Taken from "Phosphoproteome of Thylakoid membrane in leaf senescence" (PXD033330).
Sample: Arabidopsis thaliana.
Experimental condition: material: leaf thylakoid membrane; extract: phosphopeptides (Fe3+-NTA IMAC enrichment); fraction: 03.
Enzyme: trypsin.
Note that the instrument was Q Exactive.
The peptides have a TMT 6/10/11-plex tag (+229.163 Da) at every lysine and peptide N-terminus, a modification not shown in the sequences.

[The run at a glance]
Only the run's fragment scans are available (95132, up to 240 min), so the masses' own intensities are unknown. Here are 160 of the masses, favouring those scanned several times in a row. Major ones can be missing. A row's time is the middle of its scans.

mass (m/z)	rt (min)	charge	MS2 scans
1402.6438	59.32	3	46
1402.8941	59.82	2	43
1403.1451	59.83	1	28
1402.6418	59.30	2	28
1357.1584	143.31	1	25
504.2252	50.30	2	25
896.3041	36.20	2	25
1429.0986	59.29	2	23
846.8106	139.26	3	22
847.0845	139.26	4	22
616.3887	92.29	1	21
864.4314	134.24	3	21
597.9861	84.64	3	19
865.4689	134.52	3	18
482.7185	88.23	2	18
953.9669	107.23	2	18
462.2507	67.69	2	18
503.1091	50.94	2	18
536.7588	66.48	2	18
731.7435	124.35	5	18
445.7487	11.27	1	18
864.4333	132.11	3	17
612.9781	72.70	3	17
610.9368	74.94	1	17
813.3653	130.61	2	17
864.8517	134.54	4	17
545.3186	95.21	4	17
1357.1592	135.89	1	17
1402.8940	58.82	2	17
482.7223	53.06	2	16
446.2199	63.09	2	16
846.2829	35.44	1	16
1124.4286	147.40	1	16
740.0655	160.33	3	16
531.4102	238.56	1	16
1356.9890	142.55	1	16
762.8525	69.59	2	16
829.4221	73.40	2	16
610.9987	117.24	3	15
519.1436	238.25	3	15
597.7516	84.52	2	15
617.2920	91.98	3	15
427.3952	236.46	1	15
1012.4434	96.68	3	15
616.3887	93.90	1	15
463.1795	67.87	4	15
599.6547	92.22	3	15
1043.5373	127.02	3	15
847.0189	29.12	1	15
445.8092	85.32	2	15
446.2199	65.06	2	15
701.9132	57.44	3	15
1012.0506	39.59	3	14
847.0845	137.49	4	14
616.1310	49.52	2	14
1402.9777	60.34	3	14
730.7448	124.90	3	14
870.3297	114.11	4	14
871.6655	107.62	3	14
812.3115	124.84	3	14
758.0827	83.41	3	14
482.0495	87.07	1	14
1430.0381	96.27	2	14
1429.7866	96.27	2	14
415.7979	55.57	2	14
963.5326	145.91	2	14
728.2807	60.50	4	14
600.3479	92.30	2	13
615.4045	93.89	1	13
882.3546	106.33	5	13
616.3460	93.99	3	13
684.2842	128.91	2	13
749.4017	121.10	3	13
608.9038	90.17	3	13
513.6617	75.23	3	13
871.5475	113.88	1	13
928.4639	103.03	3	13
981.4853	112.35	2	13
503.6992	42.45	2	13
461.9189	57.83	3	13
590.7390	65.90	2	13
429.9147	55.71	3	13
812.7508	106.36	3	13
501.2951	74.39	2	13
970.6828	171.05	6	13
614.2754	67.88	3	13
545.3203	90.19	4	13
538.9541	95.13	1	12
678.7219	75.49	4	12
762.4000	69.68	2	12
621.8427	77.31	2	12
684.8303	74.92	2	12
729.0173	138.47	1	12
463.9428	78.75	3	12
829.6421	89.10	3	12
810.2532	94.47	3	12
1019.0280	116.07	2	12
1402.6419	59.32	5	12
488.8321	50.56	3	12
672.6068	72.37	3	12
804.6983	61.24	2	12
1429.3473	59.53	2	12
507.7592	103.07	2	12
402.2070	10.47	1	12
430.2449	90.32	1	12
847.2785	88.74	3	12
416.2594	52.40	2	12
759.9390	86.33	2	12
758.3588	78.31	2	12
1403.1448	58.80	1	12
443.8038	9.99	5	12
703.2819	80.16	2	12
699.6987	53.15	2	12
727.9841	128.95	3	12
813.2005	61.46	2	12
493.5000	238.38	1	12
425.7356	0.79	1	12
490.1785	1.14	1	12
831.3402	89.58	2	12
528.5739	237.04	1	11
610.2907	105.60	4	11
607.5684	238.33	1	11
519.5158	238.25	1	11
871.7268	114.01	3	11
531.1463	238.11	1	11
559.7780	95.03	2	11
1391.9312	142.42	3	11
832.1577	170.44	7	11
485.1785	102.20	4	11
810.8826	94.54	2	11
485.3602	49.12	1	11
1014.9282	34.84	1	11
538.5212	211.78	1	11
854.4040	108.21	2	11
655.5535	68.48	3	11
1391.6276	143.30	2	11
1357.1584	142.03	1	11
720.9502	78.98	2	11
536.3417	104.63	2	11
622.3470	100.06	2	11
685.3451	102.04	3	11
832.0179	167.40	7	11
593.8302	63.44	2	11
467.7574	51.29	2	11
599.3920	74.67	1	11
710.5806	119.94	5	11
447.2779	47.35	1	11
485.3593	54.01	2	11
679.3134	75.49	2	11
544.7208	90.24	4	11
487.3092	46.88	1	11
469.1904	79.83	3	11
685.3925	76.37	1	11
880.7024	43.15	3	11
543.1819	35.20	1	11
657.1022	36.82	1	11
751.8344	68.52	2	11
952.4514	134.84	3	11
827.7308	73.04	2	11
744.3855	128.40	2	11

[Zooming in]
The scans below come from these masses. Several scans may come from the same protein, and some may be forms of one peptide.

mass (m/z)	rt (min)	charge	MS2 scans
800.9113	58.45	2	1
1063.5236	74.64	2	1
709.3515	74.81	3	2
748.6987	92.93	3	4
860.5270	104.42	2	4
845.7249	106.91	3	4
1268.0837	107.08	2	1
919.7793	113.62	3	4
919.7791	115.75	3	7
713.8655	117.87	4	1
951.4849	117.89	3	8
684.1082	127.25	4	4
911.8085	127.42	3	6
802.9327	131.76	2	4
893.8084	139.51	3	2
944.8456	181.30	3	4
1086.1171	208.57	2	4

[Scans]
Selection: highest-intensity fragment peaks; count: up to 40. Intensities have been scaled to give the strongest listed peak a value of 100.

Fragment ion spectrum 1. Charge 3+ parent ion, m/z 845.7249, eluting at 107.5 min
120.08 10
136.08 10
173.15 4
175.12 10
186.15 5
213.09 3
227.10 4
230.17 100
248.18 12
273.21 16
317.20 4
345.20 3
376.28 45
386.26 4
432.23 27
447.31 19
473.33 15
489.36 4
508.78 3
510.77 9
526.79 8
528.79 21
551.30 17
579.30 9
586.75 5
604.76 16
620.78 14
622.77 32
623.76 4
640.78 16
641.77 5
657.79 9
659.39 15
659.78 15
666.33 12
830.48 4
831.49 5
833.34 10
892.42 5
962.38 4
Labelled peaks:
| m/z | ion |
|---|---|
| 376.28 | y1 +K |
| 489.36 | y2 +L |
| 830.48 | y5 +PED |
| 345.20 | b1 +D |
| 833.34 | b5 |
| 962.38 | b6 +E |
| 317.20 | a1 |
| 432.23 | a2 |
| 230.17 | cleaved tag |
Call: DDEEDEIDEGDVDPEDLK
Conf.: 0.90
From: Ycf3-interacting protein 1, chloroplastic (Y3IP1, Q9LU01)

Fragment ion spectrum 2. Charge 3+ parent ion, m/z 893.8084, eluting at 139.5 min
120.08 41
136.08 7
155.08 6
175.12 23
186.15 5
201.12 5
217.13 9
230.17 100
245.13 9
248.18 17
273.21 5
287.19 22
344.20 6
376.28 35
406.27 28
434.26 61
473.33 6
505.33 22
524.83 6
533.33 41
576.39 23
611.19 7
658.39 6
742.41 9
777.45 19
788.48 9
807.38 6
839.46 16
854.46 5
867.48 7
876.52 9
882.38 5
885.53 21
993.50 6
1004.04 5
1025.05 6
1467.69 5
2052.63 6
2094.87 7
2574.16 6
Labelled peaks:
| m/z | ion |
|---|---|
| 376.28 | y1 +K |
| 576.39 | y3 +LS |
| 788.48 | y5 +PD |
| 885.53 | y6 +P |
| 287.19 | b1 +G |
| 434.26 | b2 +F |
| 533.33 | b3 +V |
| 777.45 | b5 +PF |
| 876.52 | b6 +V |
| 1025.05 | y17-H3PO4^2 |
| 406.27 | a2 |
| 505.33 | a3 |
| 155.08 | PG internal |
| 201.12 | LS internal |
| 217.13 | PF-CO internal |
| 245.13 | PF internal |
| 344.20 | FVP internal |
| 120.08 | immonium F |
| 230.17 | cleaved tag |
Call: GFVPFVPGS[Phospho]PTERNPPDLSK
Conf.: 0.75
Also possible: GFVPFVPGSPT[Phospho]ERNPPDLSK 0.15
Too few site-determining ions to place the modification firmly.
From: Sodium/hydrogen exchanger 1 (NHX1, Q68KI4)

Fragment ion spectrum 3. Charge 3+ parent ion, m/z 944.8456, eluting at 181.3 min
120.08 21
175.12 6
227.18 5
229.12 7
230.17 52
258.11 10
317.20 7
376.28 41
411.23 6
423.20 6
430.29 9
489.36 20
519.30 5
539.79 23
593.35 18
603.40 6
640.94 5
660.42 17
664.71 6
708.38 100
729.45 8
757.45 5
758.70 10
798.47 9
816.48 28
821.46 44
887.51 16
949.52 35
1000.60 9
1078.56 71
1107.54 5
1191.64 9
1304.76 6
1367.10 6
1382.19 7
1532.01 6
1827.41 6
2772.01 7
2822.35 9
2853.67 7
Labelled peaks:
| m/z | ion |
|---|---|
| 376.28 | y1 +K |
| 489.36 | y2 +L |
| 603.40 | y3 +N |
| 660.42 | y4 +G |
| 317.20 | b1 +S |
| 430.29 | b2 +L |
| 593.35 | b3 +Y |
| 708.38 | b4 +D |
| 821.46 | b5 +L |
| 949.52 | b6 +Q |
| 1078.56 | b7 +E |
| 1191.64 | b8 +L |
| 729.45 | y5-H3PO4 |
| 816.48 | y6-H3PO4 |
| 887.51 | y7-H3PO4 |
| 1000.60 | y8-H3PO4 |
| 227.18 | LL internal |
| 229.12 | DL internal |
| 258.11 | QE internal |
| 230.17 | cleaved tag |
Call: SLYDLQELLDTTIIASS[Phospho]GNLK
Conf.: 0.80
Also possible: SLYDLQELLDTTIIAS[Phospho]SGNLK 0.20
Too few site-determining ions to place the modification firmly.
From: Leucine-rich repeat receptor protein kinase HPCA1 (HPCA1, Q8GZ99)

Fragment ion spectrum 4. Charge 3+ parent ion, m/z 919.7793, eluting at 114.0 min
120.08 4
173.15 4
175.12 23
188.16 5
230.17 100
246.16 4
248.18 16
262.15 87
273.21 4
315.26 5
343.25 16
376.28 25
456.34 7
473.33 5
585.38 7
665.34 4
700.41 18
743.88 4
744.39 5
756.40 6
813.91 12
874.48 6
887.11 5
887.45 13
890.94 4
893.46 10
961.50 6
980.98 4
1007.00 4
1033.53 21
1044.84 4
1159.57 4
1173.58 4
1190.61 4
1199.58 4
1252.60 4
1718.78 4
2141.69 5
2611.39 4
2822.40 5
Labelled peaks:
| m/z | ion |
|---|---|
| 175.12 | y1 +R |
| 262.15 | y2 +S |
| 1033.53 | y10 |
| 343.25 | b1 +L |
| 456.34 | b2 +L |
| 585.38 | b3 +E |
| 700.41 | b4 +D |
| 874.48 | b6 +SS |
| 961.50 | b7 +S |
| 1173.58 | b9 +PD |
| 665.34 | b10^2 +R |
| 743.88 | y14-H3PO4^2 |
| 756.40 | b12-H3PO4^2 |
| 813.91 | b13-H3PO4^2 |
| 315.26 | a1 |
| 887.11 | precursor-H3PO4^3 |
| 230.17 | cleaved tag |
| 744.39 | y14-H3PO4^2 isotope |
| 887.45 | precursor-H3PO4^3 isotope |
Call: LLEDSSSPDRLS[Phospho]DATVNTVADSR
Conf.: 0.99
From: Rhomboid-like protein 15 (RBL15, Q8LB17)

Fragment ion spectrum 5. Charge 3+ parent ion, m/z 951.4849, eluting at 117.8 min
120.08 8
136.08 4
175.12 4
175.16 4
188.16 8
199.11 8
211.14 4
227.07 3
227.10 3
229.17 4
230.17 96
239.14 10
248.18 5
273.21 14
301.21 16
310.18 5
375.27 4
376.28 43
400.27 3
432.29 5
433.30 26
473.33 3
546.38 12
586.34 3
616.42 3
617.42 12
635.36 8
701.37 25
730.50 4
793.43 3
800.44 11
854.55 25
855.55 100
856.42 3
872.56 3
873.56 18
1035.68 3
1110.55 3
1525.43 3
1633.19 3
Labelled peaks:
| m/z | ion |
|---|---|
| 376.28 | y1 +K |
| 635.36 | y4 +SGD |
| 301.21 | b1 +A |
| 400.27 | b2 +V |
| 586.34 | b4 +GE |
| 701.37 | b5 +D |
| 800.44 | b6 +V |
| 273.21 | a1 |
| 120.08 | immonium F |
| 230.17 | cleaved tag |
Call: AVGEDVIRNESNVVDFEDSGDK
Conf.: 0.90
From: Zeaxanthin epoxidase, chloroplastic (ZEP, Q9FGC7)

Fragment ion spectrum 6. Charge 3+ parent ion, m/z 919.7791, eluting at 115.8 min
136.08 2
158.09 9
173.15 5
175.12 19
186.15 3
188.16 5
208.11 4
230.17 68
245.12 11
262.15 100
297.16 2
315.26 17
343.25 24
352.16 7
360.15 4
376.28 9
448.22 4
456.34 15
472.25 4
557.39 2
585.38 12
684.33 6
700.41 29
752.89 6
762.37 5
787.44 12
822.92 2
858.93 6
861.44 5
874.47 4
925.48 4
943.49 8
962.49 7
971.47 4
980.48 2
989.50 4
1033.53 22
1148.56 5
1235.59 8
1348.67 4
The same precursor as scan 4, but 2 min later. A modification may sit on another residue here, which would move the fragments between the two sites. The peaks in common include scan 4's b1, b2, b3, b4, b6, y1, y2 and y10.
Labelled peaks:
| m/z | ion |
|---|---|
| 175.12 | y1 +R |
| 262.15 | y2 +S |
| 448.22 | y4 +AD |
| 762.37 | y7 +NTV |
| 861.44 | y8 +V |
| 962.49 | y9 +T |
| 1033.53 | y10 +A |
| 1148.56 | y11 +D |
| 1235.59 | y12 +S |
| 1348.67 | y13 +L |
| 752.89 | y14^2 +R |
| 858.93 | y16^2 +PD |
| 343.25 | b1 +L |
| 456.34 | b2 +L |
| 585.38 | b3 +E |
| 700.41 | b4 +D |
| 787.44 | b5 +S |
| 874.47 | b6 +S |
| 158.09 | y1-NH3 |
| 245.12 | y2-NH3 |
| 360.15 | y3-NH3 |
| 980.48 | y19-H3PO4^2 |
| 943.49 | b7-H3PO4 |
| 315.26 | a1 |
| 557.39 | a3 |
| 472.25 | DRLS internal |
| 684.33 | PDRLSD internal |
| 230.17 | cleaved tag |
Call: LLEDSSS[Phospho]PDRLSDATVNTVADSR
Conf.: 0.98
From: Rhomboid-like protein 15 (RBL15, Q8LB17)

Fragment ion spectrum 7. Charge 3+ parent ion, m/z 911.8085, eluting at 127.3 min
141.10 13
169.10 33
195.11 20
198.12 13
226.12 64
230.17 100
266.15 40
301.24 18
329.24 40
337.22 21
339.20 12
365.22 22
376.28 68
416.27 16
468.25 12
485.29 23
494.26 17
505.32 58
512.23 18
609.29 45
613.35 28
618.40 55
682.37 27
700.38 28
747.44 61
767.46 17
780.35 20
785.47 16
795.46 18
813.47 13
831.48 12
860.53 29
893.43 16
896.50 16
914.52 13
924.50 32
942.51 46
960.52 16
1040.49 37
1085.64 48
Labelled peaks:
| m/z | ion |
|---|---|
| 376.28 | y1 +K |
| 505.32 | y2 +E |
| 618.40 | y3 +L |
| 747.44 | y4 +E |
| 860.53 | y5 +I |
| 1085.64 | y7 +PQ |
| 329.24 | b1 +V |
| 416.27 | b2 +S |
| 1040.49 | b7 |
| 365.22 | y4-H2O^2 |
| 485.29 | b3-H3PO4 |
| 613.35 | b4-H3PO4 |
| 700.38 | b5-H3PO4 |
| 780.35 | b5-H2O |
| 813.47 | b6-H3PO4 |
| 893.43 | b6-H2O |
| 942.51 | b7-H3PO4 |
| 301.24 | a1 |
| 141.10 | PA-CO internal |
| 169.10 | PA internal |
| 195.11 | PP internal |
| 198.12 | PQ-CO internal |
| 226.12 | PQ internal |
| 266.15 | PPA internal |
| 339.20 | PQI internal |
| 468.25 | PQIE internal |
| 494.26 | PPAVE internal |
| 512.23 | PAVED internal |
| 609.29 | PPAVED internal |
| 230.17 | cleaved tag |
Call: VSS[Phospho]QSIEPPAVEDPQIELEK
Conf.: 0.95
From: Protein IQ-DOMAIN 31 (IQD31, Q8L4D8)

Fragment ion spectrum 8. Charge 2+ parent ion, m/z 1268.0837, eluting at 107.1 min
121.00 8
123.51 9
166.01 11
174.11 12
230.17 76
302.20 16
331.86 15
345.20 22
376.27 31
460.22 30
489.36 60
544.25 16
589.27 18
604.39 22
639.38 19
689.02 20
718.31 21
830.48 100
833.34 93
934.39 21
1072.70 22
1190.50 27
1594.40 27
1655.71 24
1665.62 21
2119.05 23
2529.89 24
Same neutral mass as scan 1, at another charge and at about the same time. The peaks in common include scan 1's b1, b5, y1, y2 and y5.
Labelled peaks:
| m/z | ion |
|---|---|
| 376.27 | y1 +K |
| 489.36 | y2 +L |
| 604.39 | y3 +D |
| 830.48 | y5 +PE |
| 345.20 | b1 +D |
| 460.22 | b2 +D |
| 589.27 | b3 +E |
| 718.31 | b4 +E |
| 833.34 | b5 +D |
| 1190.50 | b8 +EID |
| 230.17 | cleaved tag |
Call: DDEEDEIDEGDVDPEDLK
Conf.: 0.99
From: Ycf3-interacting protein 1, chloroplastic (Y3IP1, Q9LU01)

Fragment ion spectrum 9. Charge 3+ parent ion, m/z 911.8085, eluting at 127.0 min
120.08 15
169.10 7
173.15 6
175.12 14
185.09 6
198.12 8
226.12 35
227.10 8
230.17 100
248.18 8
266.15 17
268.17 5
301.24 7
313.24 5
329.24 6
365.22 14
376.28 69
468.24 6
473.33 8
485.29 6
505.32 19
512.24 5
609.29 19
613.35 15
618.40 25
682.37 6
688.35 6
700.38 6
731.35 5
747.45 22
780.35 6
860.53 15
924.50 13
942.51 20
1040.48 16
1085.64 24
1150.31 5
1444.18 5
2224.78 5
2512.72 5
Same precursor as scan 7 and at about the same time. The peaks in common include scan 7's b1, b7, y1, y2, y3, y4, y5 and y7.
Labelled peaks:
| m/z | ion |
|---|---|
| 376.28 | y1 +K |
| 505.32 | y2 +E |
| 618.40 | y3 +L |
| 747.45 | y4 +E |
| 860.53 | y5 +I |
| 1085.64 | y7 +PQ |
| 329.24 | b1 +V |
| 1040.48 | b7 |
| 365.22 | y4-H2O^2 |
| 485.29 | b3-H3PO4 |
| 613.35 | b4-H3PO4 |
| 700.38 | b5-H3PO4 |
| 780.35 | b5-H2O |
| 942.51 | b7-H3PO4 |
| 301.24 | a1 |
| 169.10 | PA internal |
| 198.12 | PQ-CO internal |
| 226.12 | PQ internal |
| 227.10 | EP internal |
| 266.15 | PPA internal |
| 268.17 | PAV internal |
| 468.24 | PQIE internal |
| 512.24 | PAVED internal |
| 609.29 | PPAVED internal |
| 230.17 | cleaved tag |
Call: VSS[Phospho]QSIEPPAVEDPQIELEK
Conf.: 0.60
Also possible: VS[Phospho]SQSIEPPAVEDPQIELEK 0.35
Too few site-determining ions to place the modification firmly.
From: Protein IQ-DOMAIN 31 (IQD31, Q8L4D8)

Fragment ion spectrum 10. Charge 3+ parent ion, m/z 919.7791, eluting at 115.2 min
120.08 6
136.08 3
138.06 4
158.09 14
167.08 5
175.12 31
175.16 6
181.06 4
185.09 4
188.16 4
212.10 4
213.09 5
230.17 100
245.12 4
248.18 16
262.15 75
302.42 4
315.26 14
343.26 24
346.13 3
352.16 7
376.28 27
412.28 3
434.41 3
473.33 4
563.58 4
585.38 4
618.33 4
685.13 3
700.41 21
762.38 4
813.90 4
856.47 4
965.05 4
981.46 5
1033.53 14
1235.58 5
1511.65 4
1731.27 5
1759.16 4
Labelled peaks:
| m/z | ion |
|---|---|
| 175.12 | y1 +R |
| 262.15 | y2 +S |
| 762.38 | y7 |
| 1033.53 | y10 +ATV |
| 1235.58 | y12 +SD |
| 343.26 | b1 +L |
| 585.38 | b3 +LE |
| 700.41 | b4 +D |
| 158.09 | y1-NH3 |
| 245.12 | y2-NH3 |
| 856.47 | b6-H3PO4 |
| 813.90 | b13-H3PO4^2 |
| 315.26 | a1 |
| 167.08 | SP-H2O internal |
| 185.09 | SP internal |
| 213.09 | PD internal |
| 230.17 | cleaved tag |
Call: LLEDS[Phospho]SSPDRLSDATVNTVADSR
Conf.: 0.30
Also possible: LLEDSSS[Phospho]PDRLSDATVNTVADSR 0.30; LLEDSS[Phospho]SPDRLSDATVNTVADSR 0.30
Too few site-determining ions to place the modification firmly.
From: Rhomboid-like protein 15 (RBL15, Q8LB17)

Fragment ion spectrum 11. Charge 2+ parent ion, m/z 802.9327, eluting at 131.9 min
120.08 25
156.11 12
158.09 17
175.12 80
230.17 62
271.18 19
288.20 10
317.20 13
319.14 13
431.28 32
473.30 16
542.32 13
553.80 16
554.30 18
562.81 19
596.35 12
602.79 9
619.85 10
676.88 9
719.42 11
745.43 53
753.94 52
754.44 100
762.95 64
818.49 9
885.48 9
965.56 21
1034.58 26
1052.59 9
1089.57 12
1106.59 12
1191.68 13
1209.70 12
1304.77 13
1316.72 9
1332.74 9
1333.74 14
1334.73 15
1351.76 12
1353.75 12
Labelled peaks:
| m/z | ion |
|---|---|
| 175.12 | y1 +R |
| 288.20 | y2 +I |
| 719.42 | y6 |
| 818.49 | y7 +V |
| 965.56 | y8 +F |
| 317.20 | b1 +S |
| 473.30 | b2 +R |
| 602.79 | b8^2 |
| 158.09 | y1-NH3 |
| 271.18 | y2-NH3 |
| 1034.58 | y9-H3PO4 |
| 542.32 | b3-H3PO4 |
| 1106.59 | b8-H3PO4 |
| 553.80 | b8-H3PO4^2 |
| 753.94 | precursor-H3PO4^2 |
| 319.14 | NFG internal |
| 120.08 | immonium F |
| 230.17 | cleaved tag |
| 554.30 | b8-H3PO4^2 isotope |
Call: SRS[Phospho]FVNFGLIR
Conf.: 0.98
From: ACT domain-containing protein ACR5 (ACR5, Q9ZPQ8)

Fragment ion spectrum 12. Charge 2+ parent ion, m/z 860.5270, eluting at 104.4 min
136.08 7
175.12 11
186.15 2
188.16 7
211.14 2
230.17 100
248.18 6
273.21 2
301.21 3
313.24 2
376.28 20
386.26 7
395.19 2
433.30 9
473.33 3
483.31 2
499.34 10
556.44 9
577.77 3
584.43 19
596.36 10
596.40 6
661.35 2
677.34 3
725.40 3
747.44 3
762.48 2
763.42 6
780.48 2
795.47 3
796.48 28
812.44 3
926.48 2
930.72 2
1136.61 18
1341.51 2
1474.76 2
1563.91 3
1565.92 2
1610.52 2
Labelled peaks:
| m/z | ion |
|---|---|
| 175.12 | y1 +R |
| 301.21 | b1 +A |
| 499.34 | b3 +VV |
| 596.40 | b4 +P |
| 796.48 | b6 +AE |
| 483.31 | y4-H2O |
| 273.21 | a1 |
| 230.17 | cleaved tag |
Call: AVVPAELNVPGLRR
Conf.: 0.90
From: Putative retroelement pol polyprotein (At2g14400, Q9ZQQ3)

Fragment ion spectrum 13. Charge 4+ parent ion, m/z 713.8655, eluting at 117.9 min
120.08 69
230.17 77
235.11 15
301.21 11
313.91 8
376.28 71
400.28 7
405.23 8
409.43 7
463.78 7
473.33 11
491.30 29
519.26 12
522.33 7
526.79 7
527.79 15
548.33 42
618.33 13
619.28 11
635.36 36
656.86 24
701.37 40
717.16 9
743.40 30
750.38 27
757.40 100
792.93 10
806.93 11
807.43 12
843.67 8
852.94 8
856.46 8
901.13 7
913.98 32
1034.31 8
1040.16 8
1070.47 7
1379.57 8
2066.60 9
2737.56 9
Same neutral mass as scan 5, at another charge and at about the same time. The peaks in common include scan 5's b1, b2, b5, y1 and y4.
Labelled peaks:
| m/z | ion |
|---|---|
| 376.28 | y1 +K |
| 491.30 | y2 +D |
| 548.33 | y3 +G |
| 635.36 | y4 +S |
| 750.38 | y5 +D |
| 301.21 | b1 +A |
| 400.28 | b2 +V |
| 701.37 | b5 +GED |
| 656.86 | b10^2 |
| 757.40 | b12^2 +SN |
| 806.93 | b13^2 +V |
| 856.46 | b14^2 +V |
| 913.98 | b15^2 +D |
| 618.33 | y4-NH3 |
| 120.08 | immonium F |
| 230.17 | cleaved tag |
| 807.43 | b13^2 isotope |
Call: AVGEDVIRNESNVVDFEDSGDK
Conf.: 0.99
From: Zeaxanthin epoxidase, chloroplastic (ZEP, Q9FGC7)

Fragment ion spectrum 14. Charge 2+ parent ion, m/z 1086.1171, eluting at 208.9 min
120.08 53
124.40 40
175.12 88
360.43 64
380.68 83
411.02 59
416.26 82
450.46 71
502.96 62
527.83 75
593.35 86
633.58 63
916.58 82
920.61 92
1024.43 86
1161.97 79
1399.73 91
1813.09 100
Labelled peaks: no assignments
Call: unknown

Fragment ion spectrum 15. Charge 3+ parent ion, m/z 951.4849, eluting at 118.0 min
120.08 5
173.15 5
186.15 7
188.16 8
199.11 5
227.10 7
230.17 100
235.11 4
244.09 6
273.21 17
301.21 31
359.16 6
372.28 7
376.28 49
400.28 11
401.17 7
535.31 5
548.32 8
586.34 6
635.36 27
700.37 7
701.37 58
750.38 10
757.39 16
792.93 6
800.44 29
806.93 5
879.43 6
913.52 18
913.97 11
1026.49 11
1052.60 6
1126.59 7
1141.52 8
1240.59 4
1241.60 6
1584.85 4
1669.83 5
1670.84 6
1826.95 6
Same precursor as scan 5 and at about the same time. The peaks in common include scan 5's b1, b2, b4, b5, b6, y1 and y4.
Labelled peaks:
| m/z | ion |
|---|---|
| 376.28 | y1 +K |
| 548.32 | y3 +GD |
| 635.36 | y4 +S |
| 750.38 | y5 +D |
| 879.43 | y6 +E |
| 1026.49 | y7 +F |
| 1141.52 | y8 +D |
| 1240.59 | y9 +V |
| 301.21 | b1 +A |
| 400.28 | b2 +V |
| 586.34 | b4 +GE |
| 701.37 | b5 +D |
| 800.44 | b6 +V |
| 913.52 | b7 +I |
| 535.31 | b8^2 +R |
| 700.37 | b11^2 +NES |
| 757.39 | b12^2 +N |
| 806.93 | b13^2 +V |
| 1826.95 | b15 +VD |
| 913.97 | b15^2 |
| 1052.60 | b8-NH3 |
| 273.21 | a1 |
| 372.28 | a2 |
| 244.09 | NE internal |
| 401.17 | VGED internal |
| 120.08 | immonium F |
| 230.17 | cleaved tag |
| 1241.60 | y9 isotope |
Call: AVGEDVIRNESNVVDFEDSGDK
Conf.: 0.99
From: Zeaxanthin epoxidase, chloroplastic (ZEP, Q9FGC7)

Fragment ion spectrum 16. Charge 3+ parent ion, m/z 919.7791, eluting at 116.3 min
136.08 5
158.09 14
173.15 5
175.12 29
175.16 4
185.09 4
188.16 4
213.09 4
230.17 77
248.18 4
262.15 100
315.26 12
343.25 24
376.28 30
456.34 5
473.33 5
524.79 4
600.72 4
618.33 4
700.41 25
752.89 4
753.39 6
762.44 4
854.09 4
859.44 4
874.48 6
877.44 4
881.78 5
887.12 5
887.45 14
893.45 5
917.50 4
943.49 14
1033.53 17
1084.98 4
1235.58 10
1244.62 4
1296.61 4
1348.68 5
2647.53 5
Same precursor as scan 6. The peaks in common include that scan's b4, b6, y1, y2, y10, y12, y13 and y14^2.
Labelled peaks:
| m/z | ion |
|---|---|
| 175.12 | y1 +R |
| 262.15 | y2 +S |
| 1033.53 | y10 |
| 1235.58 | y12 +SD |
| 1348.68 | y13 +L |
| 752.89 | y14^2 +R |
| 343.25 | b1 +L |
| 456.34 | b2 +L |
| 700.41 | b4 +ED |
| 874.48 | b6 +SS |
| 158.09 | y1-NH3 |
| 893.45 | y17-H3PO4^2 |
| 943.49 | b7-H3PO4 |
| 315.26 | a1 |
| 887.12 | precursor-H3PO4^3 |
| 185.09 | PD-CO internal |
| 213.09 | PD internal |
| 230.17 | cleaved tag |
| 753.39 | y14^2 isotope |
| 887.45 | precursor-H3PO4^3 isotope |
Call: LLEDSSS[Phospho]PDRLSDATVNTVADSR
Conf.: 0.98
From: Rhomboid-like protein 15 (RBL15, Q8LB17)

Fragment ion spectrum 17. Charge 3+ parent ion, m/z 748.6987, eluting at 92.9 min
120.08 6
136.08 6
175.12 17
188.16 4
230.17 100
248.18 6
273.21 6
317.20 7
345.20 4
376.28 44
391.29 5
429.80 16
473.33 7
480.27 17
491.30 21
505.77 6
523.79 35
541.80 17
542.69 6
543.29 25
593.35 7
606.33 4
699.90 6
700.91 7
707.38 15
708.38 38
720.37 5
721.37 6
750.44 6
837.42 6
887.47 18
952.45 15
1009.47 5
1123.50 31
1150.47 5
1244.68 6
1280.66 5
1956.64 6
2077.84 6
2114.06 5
Labelled peaks:
| m/z | ion |
|---|---|
| 376.28 | y1 +K |
| 491.30 | y2 +D |
| 606.33 | y3 +D |
| 707.38 | y4 +T |
| 317.20 | b1 +S |
| 480.27 | b2 +Y |
| 593.35 | b3 +I |
| 708.38 | b4 +D |
| 837.42 | b5 +E |
| 952.45 | b6 +D |
| 1009.47 | b7 +G |
| 1123.50 | b8 +N |
| 887.47 | y6-CH4SO |
| 136.08 | immonium Y |
| 230.17 | cleaved tag |
Call: SYIDEDGNVAPM[Oxidation]TDDK
Conf.: 0.99
From: Calcium-transporting ATPase 8, plasma membrane-type (ACA8, Q9LF79)

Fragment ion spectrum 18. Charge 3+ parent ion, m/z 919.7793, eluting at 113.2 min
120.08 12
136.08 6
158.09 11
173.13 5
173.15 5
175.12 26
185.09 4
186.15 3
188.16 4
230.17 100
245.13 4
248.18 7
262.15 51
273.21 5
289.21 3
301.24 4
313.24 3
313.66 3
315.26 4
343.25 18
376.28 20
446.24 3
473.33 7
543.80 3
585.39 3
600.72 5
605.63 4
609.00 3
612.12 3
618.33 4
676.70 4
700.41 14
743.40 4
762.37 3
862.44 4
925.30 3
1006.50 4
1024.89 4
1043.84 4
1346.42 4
Labelled peaks:
| m/z | ion |
|---|---|
| 175.12 | y1 +R |
| 262.15 | y2 +S |
| 762.37 | y7 |
| 343.25 | b1 +L |
| 585.39 | b3 +LE |
| 700.41 | b4 +D |
| 158.09 | y1-NH3 |
| 245.13 | y2-NH3 |
| 315.26 | a1 |
| 230.17 | cleaved tag |
Call: LLEDSSSPDRLSDAT[Phospho]VNTVADSR
Conf.: 0.25
Also possible: LLEDSSS[Phospho]PDRLSDATVNTVADSR 0.20; LLEDSSSPDRLS[Phospho]DATVNTVADSR 0.15; LLEDS[Phospho]SSPDRLSDATVNTVADSR 0.15
Too few site-determining ions to place the modification firmly.
From: Rhomboid-like protein 15 (RBL15, Q8LB17), if the peptide is right

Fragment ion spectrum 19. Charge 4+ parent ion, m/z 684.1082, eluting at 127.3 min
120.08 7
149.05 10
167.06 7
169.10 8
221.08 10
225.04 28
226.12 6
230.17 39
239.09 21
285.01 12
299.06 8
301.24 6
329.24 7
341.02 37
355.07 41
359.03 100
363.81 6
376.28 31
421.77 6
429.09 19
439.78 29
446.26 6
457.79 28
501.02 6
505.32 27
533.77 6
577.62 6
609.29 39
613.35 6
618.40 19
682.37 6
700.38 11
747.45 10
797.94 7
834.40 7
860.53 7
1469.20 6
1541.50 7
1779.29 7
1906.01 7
Labelled peaks:
| m/z | ion |
|---|---|
| 376.28 | y1 +K |
| 505.32 | y2 +E |
| 618.40 | y3 +L |
| 747.45 | y4 +E |
| 860.53 | y5 +I |
| 329.24 | b1 +V |
| 613.35 | b4-H3PO4 |
| 700.38 | b5-H3PO4 |
| 301.24 | a1 |
| 230.17 | cleaved tag |
Call: VSS[Phospho]QSIEPPAVEDPQIELEK
Conf.: 0.40
Also possible: VS[Phospho]SQSIEPPAVEDPQIELEK 0.30; VSSQS[Phospho]IEPPAVEDPQIELEK 0.20
Too few site-determining ions to place the modification firmly.
From: Protein IQ-DOMAIN 31 (IQD31, Q8L4D8)

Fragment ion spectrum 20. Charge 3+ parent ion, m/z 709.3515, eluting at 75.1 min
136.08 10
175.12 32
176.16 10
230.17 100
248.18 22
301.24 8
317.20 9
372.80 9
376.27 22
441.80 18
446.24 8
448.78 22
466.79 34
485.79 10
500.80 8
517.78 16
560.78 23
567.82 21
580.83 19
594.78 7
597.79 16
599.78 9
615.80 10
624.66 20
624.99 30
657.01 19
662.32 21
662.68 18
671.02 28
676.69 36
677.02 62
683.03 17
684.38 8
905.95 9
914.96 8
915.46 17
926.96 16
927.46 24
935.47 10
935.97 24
Labelled peaks:
| m/z | ion |
|---|---|
| 175.12 | y1 +R |
| 317.20 | b1 +S |
| 446.24 | b2 +E |
| 662.32 | b4 +SE |
| 676.69 | precursor-H3PO4^3 |
| 136.08 | immonium Y |
| 230.17 | cleaved tag |
| 677.02 | precursor-H3PO4^3 isotope |
Call: SESEY[Phospho]ERKPSYGR
Conf.: 0.40
Also possible: SESEYERKPSY[Phospho]GR 0.30; SESEYERKPS[Phospho]YGR 0.15
Too few site-determining ions to place the modification firmly.
From: Uncharacterized protein At5g39570 (At5g39570, Q9FKA5)

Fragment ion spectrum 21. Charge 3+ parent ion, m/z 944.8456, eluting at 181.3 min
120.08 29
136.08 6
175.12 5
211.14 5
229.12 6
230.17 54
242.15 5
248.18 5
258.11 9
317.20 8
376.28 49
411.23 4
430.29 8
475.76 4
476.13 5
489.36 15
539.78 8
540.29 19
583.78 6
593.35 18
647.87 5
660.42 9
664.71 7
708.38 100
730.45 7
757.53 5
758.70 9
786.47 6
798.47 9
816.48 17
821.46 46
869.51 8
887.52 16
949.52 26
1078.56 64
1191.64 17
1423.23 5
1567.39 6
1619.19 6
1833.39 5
Labelled peaks:
| m/z | ion |
|---|---|
| 376.28 | y1 +K |
| 489.36 | y2 +L |
| 660.42 | y4 +GN |
| 317.20 | b1 +S |
| 430.29 | b2 +L |
| 593.35 | b3 +Y |
| 708.38 | b4 +D |
| 821.46 | b5 +L |
| 949.52 | b6 +Q |
| 1078.56 | b7 +E |
| 1191.64 | b8 +L |
| 816.48 | y6-H3PO4 |
| 887.52 | y7-H3PO4 |
| 229.12 | DL internal |
| 242.15 | LQ internal |
| 258.11 | QE internal |
| 136.08 | immonium Y |
| 230.17 | cleaved tag |
Call: SLYDLQELLDTTIIASS[Phospho]GNLK
Conf.: 0.50
Also possible: SLYDLQELLDTTIIAS[Phospho]SGNLK 0.45
Too few site-determining ions to place the modification firmly.
From: Leucine-rich repeat receptor protein kinase HPCA1 (HPCA1, Q8GZ99)

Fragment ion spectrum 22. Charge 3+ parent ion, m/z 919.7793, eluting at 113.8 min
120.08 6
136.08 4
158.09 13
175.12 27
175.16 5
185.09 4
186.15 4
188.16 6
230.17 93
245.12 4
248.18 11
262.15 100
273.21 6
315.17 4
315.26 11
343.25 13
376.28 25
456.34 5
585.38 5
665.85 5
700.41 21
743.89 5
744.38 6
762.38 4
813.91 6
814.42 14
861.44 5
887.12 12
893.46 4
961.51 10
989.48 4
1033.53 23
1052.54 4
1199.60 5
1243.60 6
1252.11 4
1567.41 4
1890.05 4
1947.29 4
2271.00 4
Same precursor as scan 4 and at about the same time. Shared peaks include that scan's b1, b2, b3, b4, b7, y1, y2 and y10.
Labelled peaks:
| m/z | ion |
|---|---|
| 175.12 | y1 +R |
| 262.15 | y2 +S |
| 762.38 | y7 |
| 861.44 | y8 +V |
| 1033.53 | y10 +AT |
| 343.25 | b1 +L |
| 456.34 | b2 +L |
| 585.38 | b3 +E |
| 700.41 | b4 +D |
| 961.51 | b7 +SSS |
| 158.09 | y1-NH3 |
| 245.12 | y2-NH3 |
| 743.89 | y14-H3PO4^2 |
| 813.91 | b13-H3PO4^2 |
| 989.48 | b16-H2O^2 |
| 1199.60 | b21-H3PO4^2 |
| 315.26 | a1 |
| 887.12 | precursor-H3PO4^3 |
| 185.09 | SP internal |
| 315.17 | TVN internal |
| 230.17 | cleaved tag |
| 744.38 | y14-H3PO4^2 isotope |
Call: LLEDSSSPDRLS[Phospho]DATVNTVADSR
Conf.: 0.98
From: Rhomboid-like protein 15 (RBL15, Q8LB17)

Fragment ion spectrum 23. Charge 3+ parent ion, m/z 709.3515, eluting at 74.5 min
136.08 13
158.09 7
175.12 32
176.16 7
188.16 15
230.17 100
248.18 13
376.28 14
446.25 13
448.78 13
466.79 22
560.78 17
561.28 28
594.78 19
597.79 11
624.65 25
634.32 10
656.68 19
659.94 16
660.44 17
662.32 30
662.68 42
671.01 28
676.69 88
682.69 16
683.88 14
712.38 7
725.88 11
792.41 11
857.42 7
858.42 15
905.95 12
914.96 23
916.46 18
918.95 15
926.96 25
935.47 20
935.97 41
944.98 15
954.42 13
Labelled peaks:
| m/z | ion |
|---|---|
| 175.12 | y1 +R |
| 446.25 | b2 +SE |
| 662.32 | b4 +SE |
| 954.42 | b6 +YE |
| 158.09 | y1-NH3 |
| 561.28 | y5-H3PO4 |
| 683.88 | y9-H3PO4^2 |
| 725.88 | b8-NH3^2 |
| 857.42 | b10-H2O^2 |
| 634.32 | a4 |
| 676.69 | precursor-H3PO4^3 |
| 136.08 | immonium Y |
| 230.17 | cleaved tag |
Call: SESEYERKPS[Phospho]YGR
Conf.: 0.90
From: Uncharacterized protein At5g39570 (At5g39570, Q9FKA5)

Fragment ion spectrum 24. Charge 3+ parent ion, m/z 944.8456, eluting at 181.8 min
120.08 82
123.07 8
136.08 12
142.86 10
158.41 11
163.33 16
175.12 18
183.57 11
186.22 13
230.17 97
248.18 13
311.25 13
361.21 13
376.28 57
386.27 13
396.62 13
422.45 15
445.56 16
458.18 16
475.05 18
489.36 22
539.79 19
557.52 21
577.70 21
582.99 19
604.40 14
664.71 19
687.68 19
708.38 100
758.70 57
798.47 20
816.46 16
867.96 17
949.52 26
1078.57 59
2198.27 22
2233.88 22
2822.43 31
Labelled peaks:
| m/z | ion |
|---|---|
| 376.28 | y1 +K |
| 489.36 | y2 +L |
| 708.38 | b4 |
| 949.52 | b6 +LQ |
| 1078.57 | b7 +E |
| 136.08 | immonium Y |
| 230.17 | cleaved tag |
Call: SLYDLQELLDTTIIAS[Phospho]SGNLK
Conf.: 0.50
Also possible: SLYDLQELLDTTIIASS[Phospho]GNLK 0.40
Too few site-determining ions to place the modification firmly.
From: Leucine-rich repeat receptor protein kinase HPCA1 (HPCA1, Q8GZ99)

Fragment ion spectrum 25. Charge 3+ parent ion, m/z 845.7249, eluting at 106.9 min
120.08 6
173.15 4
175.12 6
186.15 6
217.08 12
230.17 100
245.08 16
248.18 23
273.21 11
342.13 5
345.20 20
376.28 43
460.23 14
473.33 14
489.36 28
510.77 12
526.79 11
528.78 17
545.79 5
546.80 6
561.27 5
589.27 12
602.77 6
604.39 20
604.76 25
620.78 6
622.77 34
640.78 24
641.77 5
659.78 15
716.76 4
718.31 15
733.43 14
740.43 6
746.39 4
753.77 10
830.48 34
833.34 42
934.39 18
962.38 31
Same precursor as scan 1. Recurring here: scan 1's b1, b5, b6, y1, y2 and y5.
Labelled peaks:
| m/z | ion |
|---|---|
| 376.28 | y1 +K |
| 489.36 | y2 +L |
| 604.39 | y3 +D |
| 733.43 | y4 +E |
| 830.48 | y5 +P |
| 345.20 | b1 +D |
| 460.23 | b2 +D |
| 589.27 | b3 +E |
| 718.31 | b4 +E |
| 833.34 | b5 +D |
| 962.38 | b6 +E |
| 561.27 | a3 |
| 934.39 | a6 |
| 217.08 | DE-CO internal |
| 245.08 | DE internal |
| 342.13 | DPE internal |
| 230.17 | cleaved tag |
Call: DDEEDEIDEGDVDPEDLK
Conf.: 0.99
From: Ycf3-interacting protein 1, chloroplastic (Y3IP1, Q9LU01)

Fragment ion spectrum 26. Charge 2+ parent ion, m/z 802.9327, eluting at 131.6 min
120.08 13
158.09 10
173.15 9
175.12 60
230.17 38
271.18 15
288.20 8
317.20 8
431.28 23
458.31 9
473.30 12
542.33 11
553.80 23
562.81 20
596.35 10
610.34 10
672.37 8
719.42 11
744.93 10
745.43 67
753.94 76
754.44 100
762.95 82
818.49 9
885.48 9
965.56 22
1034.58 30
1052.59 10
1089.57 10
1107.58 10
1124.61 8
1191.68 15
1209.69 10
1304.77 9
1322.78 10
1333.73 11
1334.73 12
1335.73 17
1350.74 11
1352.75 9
The same precursor as scan 11 and at about the same time. Recurring here: scan 11's b1, b2, y1, y2, y6, y7 and y8.
Labelled peaks:
| m/z | ion |
|---|---|
| 175.12 | y1 +R |
| 288.20 | y2 +I |
| 458.31 | y4 +GL |
| 719.42 | y6 +NF |
| 818.49 | y7 +V |
| 965.56 | y8 +F |
| 317.20 | b1 +S |
| 473.30 | b2 +R |
| 158.09 | y1-NH3 |
| 271.18 | y2-NH3 |
| 1034.58 | y9-H3PO4 |
| 542.33 | b3-H3PO4 |
| 553.80 | b8-H3PO4^2 |
| 610.34 | b9-H3PO4^2 |
| 753.94 | precursor-H3PO4^2 |
| 120.08 | immonium F |
| 230.17 | cleaved tag |
| 754.44 | precursor-H3PO4^2 isotope |
Call: SRS[Phospho]FVNFGLIR
Conf.: 0.98
From: ACT domain-containing protein ACR5 (ACR5, Q9ZPQ8)

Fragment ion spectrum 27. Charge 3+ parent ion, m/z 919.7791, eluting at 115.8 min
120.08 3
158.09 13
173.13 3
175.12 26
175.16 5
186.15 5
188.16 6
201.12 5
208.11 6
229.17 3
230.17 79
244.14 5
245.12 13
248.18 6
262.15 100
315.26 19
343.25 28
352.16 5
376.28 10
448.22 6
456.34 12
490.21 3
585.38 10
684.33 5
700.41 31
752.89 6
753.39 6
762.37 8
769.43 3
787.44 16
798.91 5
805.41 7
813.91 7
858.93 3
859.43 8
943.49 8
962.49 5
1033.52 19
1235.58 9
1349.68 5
The same precursor as scan 6 and at about the same time. The peaks in common include that scan's y2, y4, y7, y9, y10, y12, y14^2 and y16^2.
Labelled peaks:
| m/z | ion |
|---|---|
| 175.12 | y1 +R |
| 262.15 | y2 +S |
| 448.22 | y4 +AD |
| 762.37 | y7 +NTV |
| 962.49 | y9 +TV |
| 1033.52 | y10 +A |
| 1235.58 | y12 +SD |
| 752.89 | y14^2 +RL |
| 858.93 | y16^2 +PD |
| 343.25 | b1 +L |
| 456.34 | b2 +L |
| 585.38 | b3 +E |
| 700.41 | b4 +D |
| 787.44 | b5 +S |
| 158.09 | y1-NH3 |
| 244.14 | y2-H2O |
| 245.12 | y2-NH3 |
| 769.43 | b5-H2O |
| 943.49 | b7-H3PO4 |
| 813.91 | b13-H3PO4^2 |
| 315.26 | a1 |
| 173.13 | LS-CO internal |
| 201.12 | LS internal |
| 684.33 | PDRLSD internal |
| 230.17 | cleaved tag |
| 753.39 | y14^2 isotope |
Call: LLEDSSS[Phospho]PDRLSDATVNTVADSR
Conf.: 0.80
Also possible: LLEDSS[Phospho]SPDRLSDATVNTVADSR 0.15
Too few site-determining ions to place the modification firmly.
From: Rhomboid-like protein 15 (RBL15, Q8LB17)

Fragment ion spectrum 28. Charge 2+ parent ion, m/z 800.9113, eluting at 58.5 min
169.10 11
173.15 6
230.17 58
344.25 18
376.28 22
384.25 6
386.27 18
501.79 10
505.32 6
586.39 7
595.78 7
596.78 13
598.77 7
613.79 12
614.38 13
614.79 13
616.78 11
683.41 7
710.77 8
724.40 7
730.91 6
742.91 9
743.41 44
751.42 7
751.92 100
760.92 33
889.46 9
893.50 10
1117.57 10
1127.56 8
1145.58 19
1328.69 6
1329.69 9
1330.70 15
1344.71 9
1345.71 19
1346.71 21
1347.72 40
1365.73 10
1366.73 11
Labelled peaks:
| m/z | ion |
|---|---|
| 376.28 | y1 +K |
| 505.32 | y2 +E |
| 386.27 | b1 +R |
| 614.38 | b3 +VE |
| 889.46 | y6-H3PO4 |
| 1117.57 | y8-H3PO4 |
| 683.41 | b4-H3PO4 |
| 1127.56 | b8-H3PO4 |
| 586.39 | a3 |
| 751.92 | precursor-H3PO4^2 |
| 230.17 | cleaved tag |
Call: RVES[Phospho]NNSEK
Conf.: 0.55
Also possible: RVESNNS[Phospho]EK 0.45
Too few site-determining ions to place the modification firmly.
From: hypothetical protein (At1g67590, A0A654ENF0)

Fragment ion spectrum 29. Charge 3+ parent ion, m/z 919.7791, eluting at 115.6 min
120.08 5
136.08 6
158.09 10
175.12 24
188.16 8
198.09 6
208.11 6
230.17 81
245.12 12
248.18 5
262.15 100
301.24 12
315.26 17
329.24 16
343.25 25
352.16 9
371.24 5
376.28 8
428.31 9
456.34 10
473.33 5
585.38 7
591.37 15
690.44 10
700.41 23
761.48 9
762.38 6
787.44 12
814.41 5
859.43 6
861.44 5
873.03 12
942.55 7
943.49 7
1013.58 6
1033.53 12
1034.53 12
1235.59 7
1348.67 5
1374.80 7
The same precursor as scan 6 and at about the same time. The peaks in common include scan 6's b5, y1, y2, y7, y8, y10, y12 and y13.
Labelled peaks:
| m/z | ion |
|---|---|
| 175.12 | y1 +R |
| 262.15 | y2 +S |
| 762.38 | y7 |
| 861.44 | y8 +V |
| 1033.53 | y10 +AT |
| 1235.59 | y12 +SD |
| 1348.67 | y13 +L |
| 343.25 | b1 +L |
| 456.34 | b2 +L |
| 585.38 | b3 +E |
| 700.41 | b4 +D |
| 787.44 | b5 +S |
| 158.09 | y1-NH3 |
| 245.12 | y2-NH3 |
| 943.49 | b7-H3PO4 |
| 315.26 | a1 |
| 230.17 | cleaved tag |
| 1034.53 | y10 isotope |
Call: LLEDSSS[Phospho]PDRLSDATVNTVADSR
Conf.: 0.65
Also possible: LLEDSS[Phospho]SPDRLSDATVNTVADSR 0.35
Too few site-determining ions to place the modification firmly.
From: Rhomboid-like protein 15 (RBL15, Q8LB17)

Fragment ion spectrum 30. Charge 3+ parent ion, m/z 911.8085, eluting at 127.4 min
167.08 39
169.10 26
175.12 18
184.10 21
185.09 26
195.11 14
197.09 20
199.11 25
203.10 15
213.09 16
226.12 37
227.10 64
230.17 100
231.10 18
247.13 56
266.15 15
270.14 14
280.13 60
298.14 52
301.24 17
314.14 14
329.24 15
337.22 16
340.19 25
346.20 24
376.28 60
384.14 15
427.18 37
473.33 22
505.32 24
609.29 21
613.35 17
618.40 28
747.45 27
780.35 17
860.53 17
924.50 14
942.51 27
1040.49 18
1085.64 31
The same precursor as scan 7 and at about the same time. Recurring here: scan 7's b1, b7, y1, y2, y3, y4, y5 and y7.
Labelled peaks:
| m/z | ion |
|---|---|
| 376.28 | y1 +K |
| 505.32 | y2 +E |
| 618.40 | y3 +L |
| 747.45 | y4 +E |
| 860.53 | y5 +I |
| 1085.64 | y7 +PQ |
| 329.24 | b1 +V |
| 1040.49 | b7 |
| 613.35 | b4-H3PO4 |
| 780.35 | b5-H2O |
| 942.51 | b7-H3PO4 |
| 301.24 | a1 |
| 266.15 | PPA internal |
| 340.19 | IEP internal |
| 609.29 | PPAVED internal |
| 230.17 | cleaved tag |
Call: VSS[Phospho]QSIEPPAVEDPQIELEK
Conf.: 0.50
Also possible: VS[Phospho]SQSIEPPAVEDPQIELEK 0.30; VSSQS[Phospho]IEPPAVEDPQIELEK 0.05
Too few site-determining ions to place the modification firmly.
From: Protein IQ-DOMAIN 31 (IQD31, Q8L4D8)

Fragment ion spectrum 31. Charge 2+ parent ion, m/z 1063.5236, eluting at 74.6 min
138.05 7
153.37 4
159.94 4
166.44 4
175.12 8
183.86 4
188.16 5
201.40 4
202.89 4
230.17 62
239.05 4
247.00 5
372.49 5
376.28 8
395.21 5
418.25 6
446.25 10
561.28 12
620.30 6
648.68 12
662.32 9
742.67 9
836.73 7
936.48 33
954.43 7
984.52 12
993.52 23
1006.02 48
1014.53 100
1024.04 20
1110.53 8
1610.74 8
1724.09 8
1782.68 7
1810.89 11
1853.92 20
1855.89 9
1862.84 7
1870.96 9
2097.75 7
The same neutral mass as scan 23, at another charge and at about the same time. Shared peaks include that scan's b2, b4, b6 and y1.
Labelled peaks:
| m/z | ion |
|---|---|
| 175.12 | y1 +R |
| 395.21 | y3 +YG |
| 446.25 | b2 +SE |
| 662.32 | b4 +SE |
| 954.43 | b6 +YE |
| 1110.53 | b7 +R |
| 561.28 | y5-H3PO4 |
| 418.25 | a2 |
| 1014.53 | precursor-H3PO4^2 |
| 230.17 | cleaved tag |
Call: SESEYERKPS[Phospho]YGR
Conf.: 0.98
From: Uncharacterized protein At5g39570 (At5g39570, Q9FKA5)

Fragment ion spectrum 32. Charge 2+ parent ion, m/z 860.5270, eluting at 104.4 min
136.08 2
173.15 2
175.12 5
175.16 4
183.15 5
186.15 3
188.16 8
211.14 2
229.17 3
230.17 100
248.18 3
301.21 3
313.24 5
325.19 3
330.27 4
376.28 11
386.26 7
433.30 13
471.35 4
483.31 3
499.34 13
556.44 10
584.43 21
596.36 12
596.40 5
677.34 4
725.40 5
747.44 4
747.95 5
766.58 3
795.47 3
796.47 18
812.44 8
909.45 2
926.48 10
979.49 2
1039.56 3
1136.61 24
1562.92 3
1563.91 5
Same precursor as scan 12 and at about the same time. Shared peaks include scan 12's b1, b3, b4, b6 and y1.
Labelled peaks:
| m/z | ion |
|---|---|
| 175.12 | y1 +R |
| 301.21 | b1 +A |
| 499.34 | b3 +VV |
| 596.40 | b4 +P |
| 796.47 | b6 +AE |
| 483.31 | y4-H2O |
| 471.35 | a3 |
| 230.17 | cleaved tag |
Call: AVVPAELNVPGLRR
Conf.: 0.90
From: Putative retroelement pol polyprotein (At2g14400, Q9ZQQ3)

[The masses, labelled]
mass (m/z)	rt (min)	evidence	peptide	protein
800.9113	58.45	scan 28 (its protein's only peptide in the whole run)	RVES[Phospho]NNSEK (site uncertain)	hypothetical protein (A0A654ENF0) (rests on one peptide)
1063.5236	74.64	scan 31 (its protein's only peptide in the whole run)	SESEYERKPS[Phospho]YGR	At5g39570 (rests on one peptide)
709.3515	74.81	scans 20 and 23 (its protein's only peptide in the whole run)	SESEYERKPS[Phospho]YGR	At5g39570 (rests on one peptide)
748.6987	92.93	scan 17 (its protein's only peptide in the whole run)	SYIDEDGNVAPM[Oxidation]TDDK	ACA8 (rests on one peptide)
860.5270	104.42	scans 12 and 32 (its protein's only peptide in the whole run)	AVVPAELNVPGLRR	Putative retroelement pol polyprotein (Q9ZQQ3) (rests on one peptide)
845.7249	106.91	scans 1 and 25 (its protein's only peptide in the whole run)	DDEEDEIDEGDVDPEDLK	Y3IP1 (rests on one peptide)
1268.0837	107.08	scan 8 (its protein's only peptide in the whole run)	DDEEDEIDEGDVDPEDLK	Y3IP1 (rests on one peptide)
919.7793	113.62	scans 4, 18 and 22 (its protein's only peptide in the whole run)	LLEDSSSPDRLS[Phospho]DATVNTVADSR	RBL15 (rests on one peptide)
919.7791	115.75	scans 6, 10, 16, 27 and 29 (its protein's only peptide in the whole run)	LLEDSSS[Phospho]PDRLSDATVNTVADSR	RBL15 (rests on one peptide)
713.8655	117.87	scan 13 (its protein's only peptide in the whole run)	AVGEDVIRNESNVVDFEDSGDK	ZEP (rests on one peptide)
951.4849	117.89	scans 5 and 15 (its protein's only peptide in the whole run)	AVGEDVIRNESNVVDFEDSGDK	ZEP (rests on one peptide)
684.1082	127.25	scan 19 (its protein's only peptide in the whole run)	VSS[Phospho]QSIEPPAVEDPQIELEK (site uncertain)	IQD31 (rests on one peptide)
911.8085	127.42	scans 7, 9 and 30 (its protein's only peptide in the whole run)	VSS[Phospho]QSIEPPAVEDPQIELEK	IQD31 (rests on one peptide)
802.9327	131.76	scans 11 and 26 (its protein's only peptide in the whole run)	SRS[Phospho]FVNFGLIR	ACR5 (rests on one peptide)
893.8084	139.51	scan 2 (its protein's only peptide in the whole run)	GFVPFVPGS[Phospho]PTERNPPDLSK (site uncertain)	NHX1 (rests on one peptide)
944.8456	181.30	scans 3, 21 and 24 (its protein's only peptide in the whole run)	SLYDLQELLDTTIIASS[Phospho]GNLK (site uncertain)	HPCA1 (rests on one peptide)
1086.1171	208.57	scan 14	unlabelled	-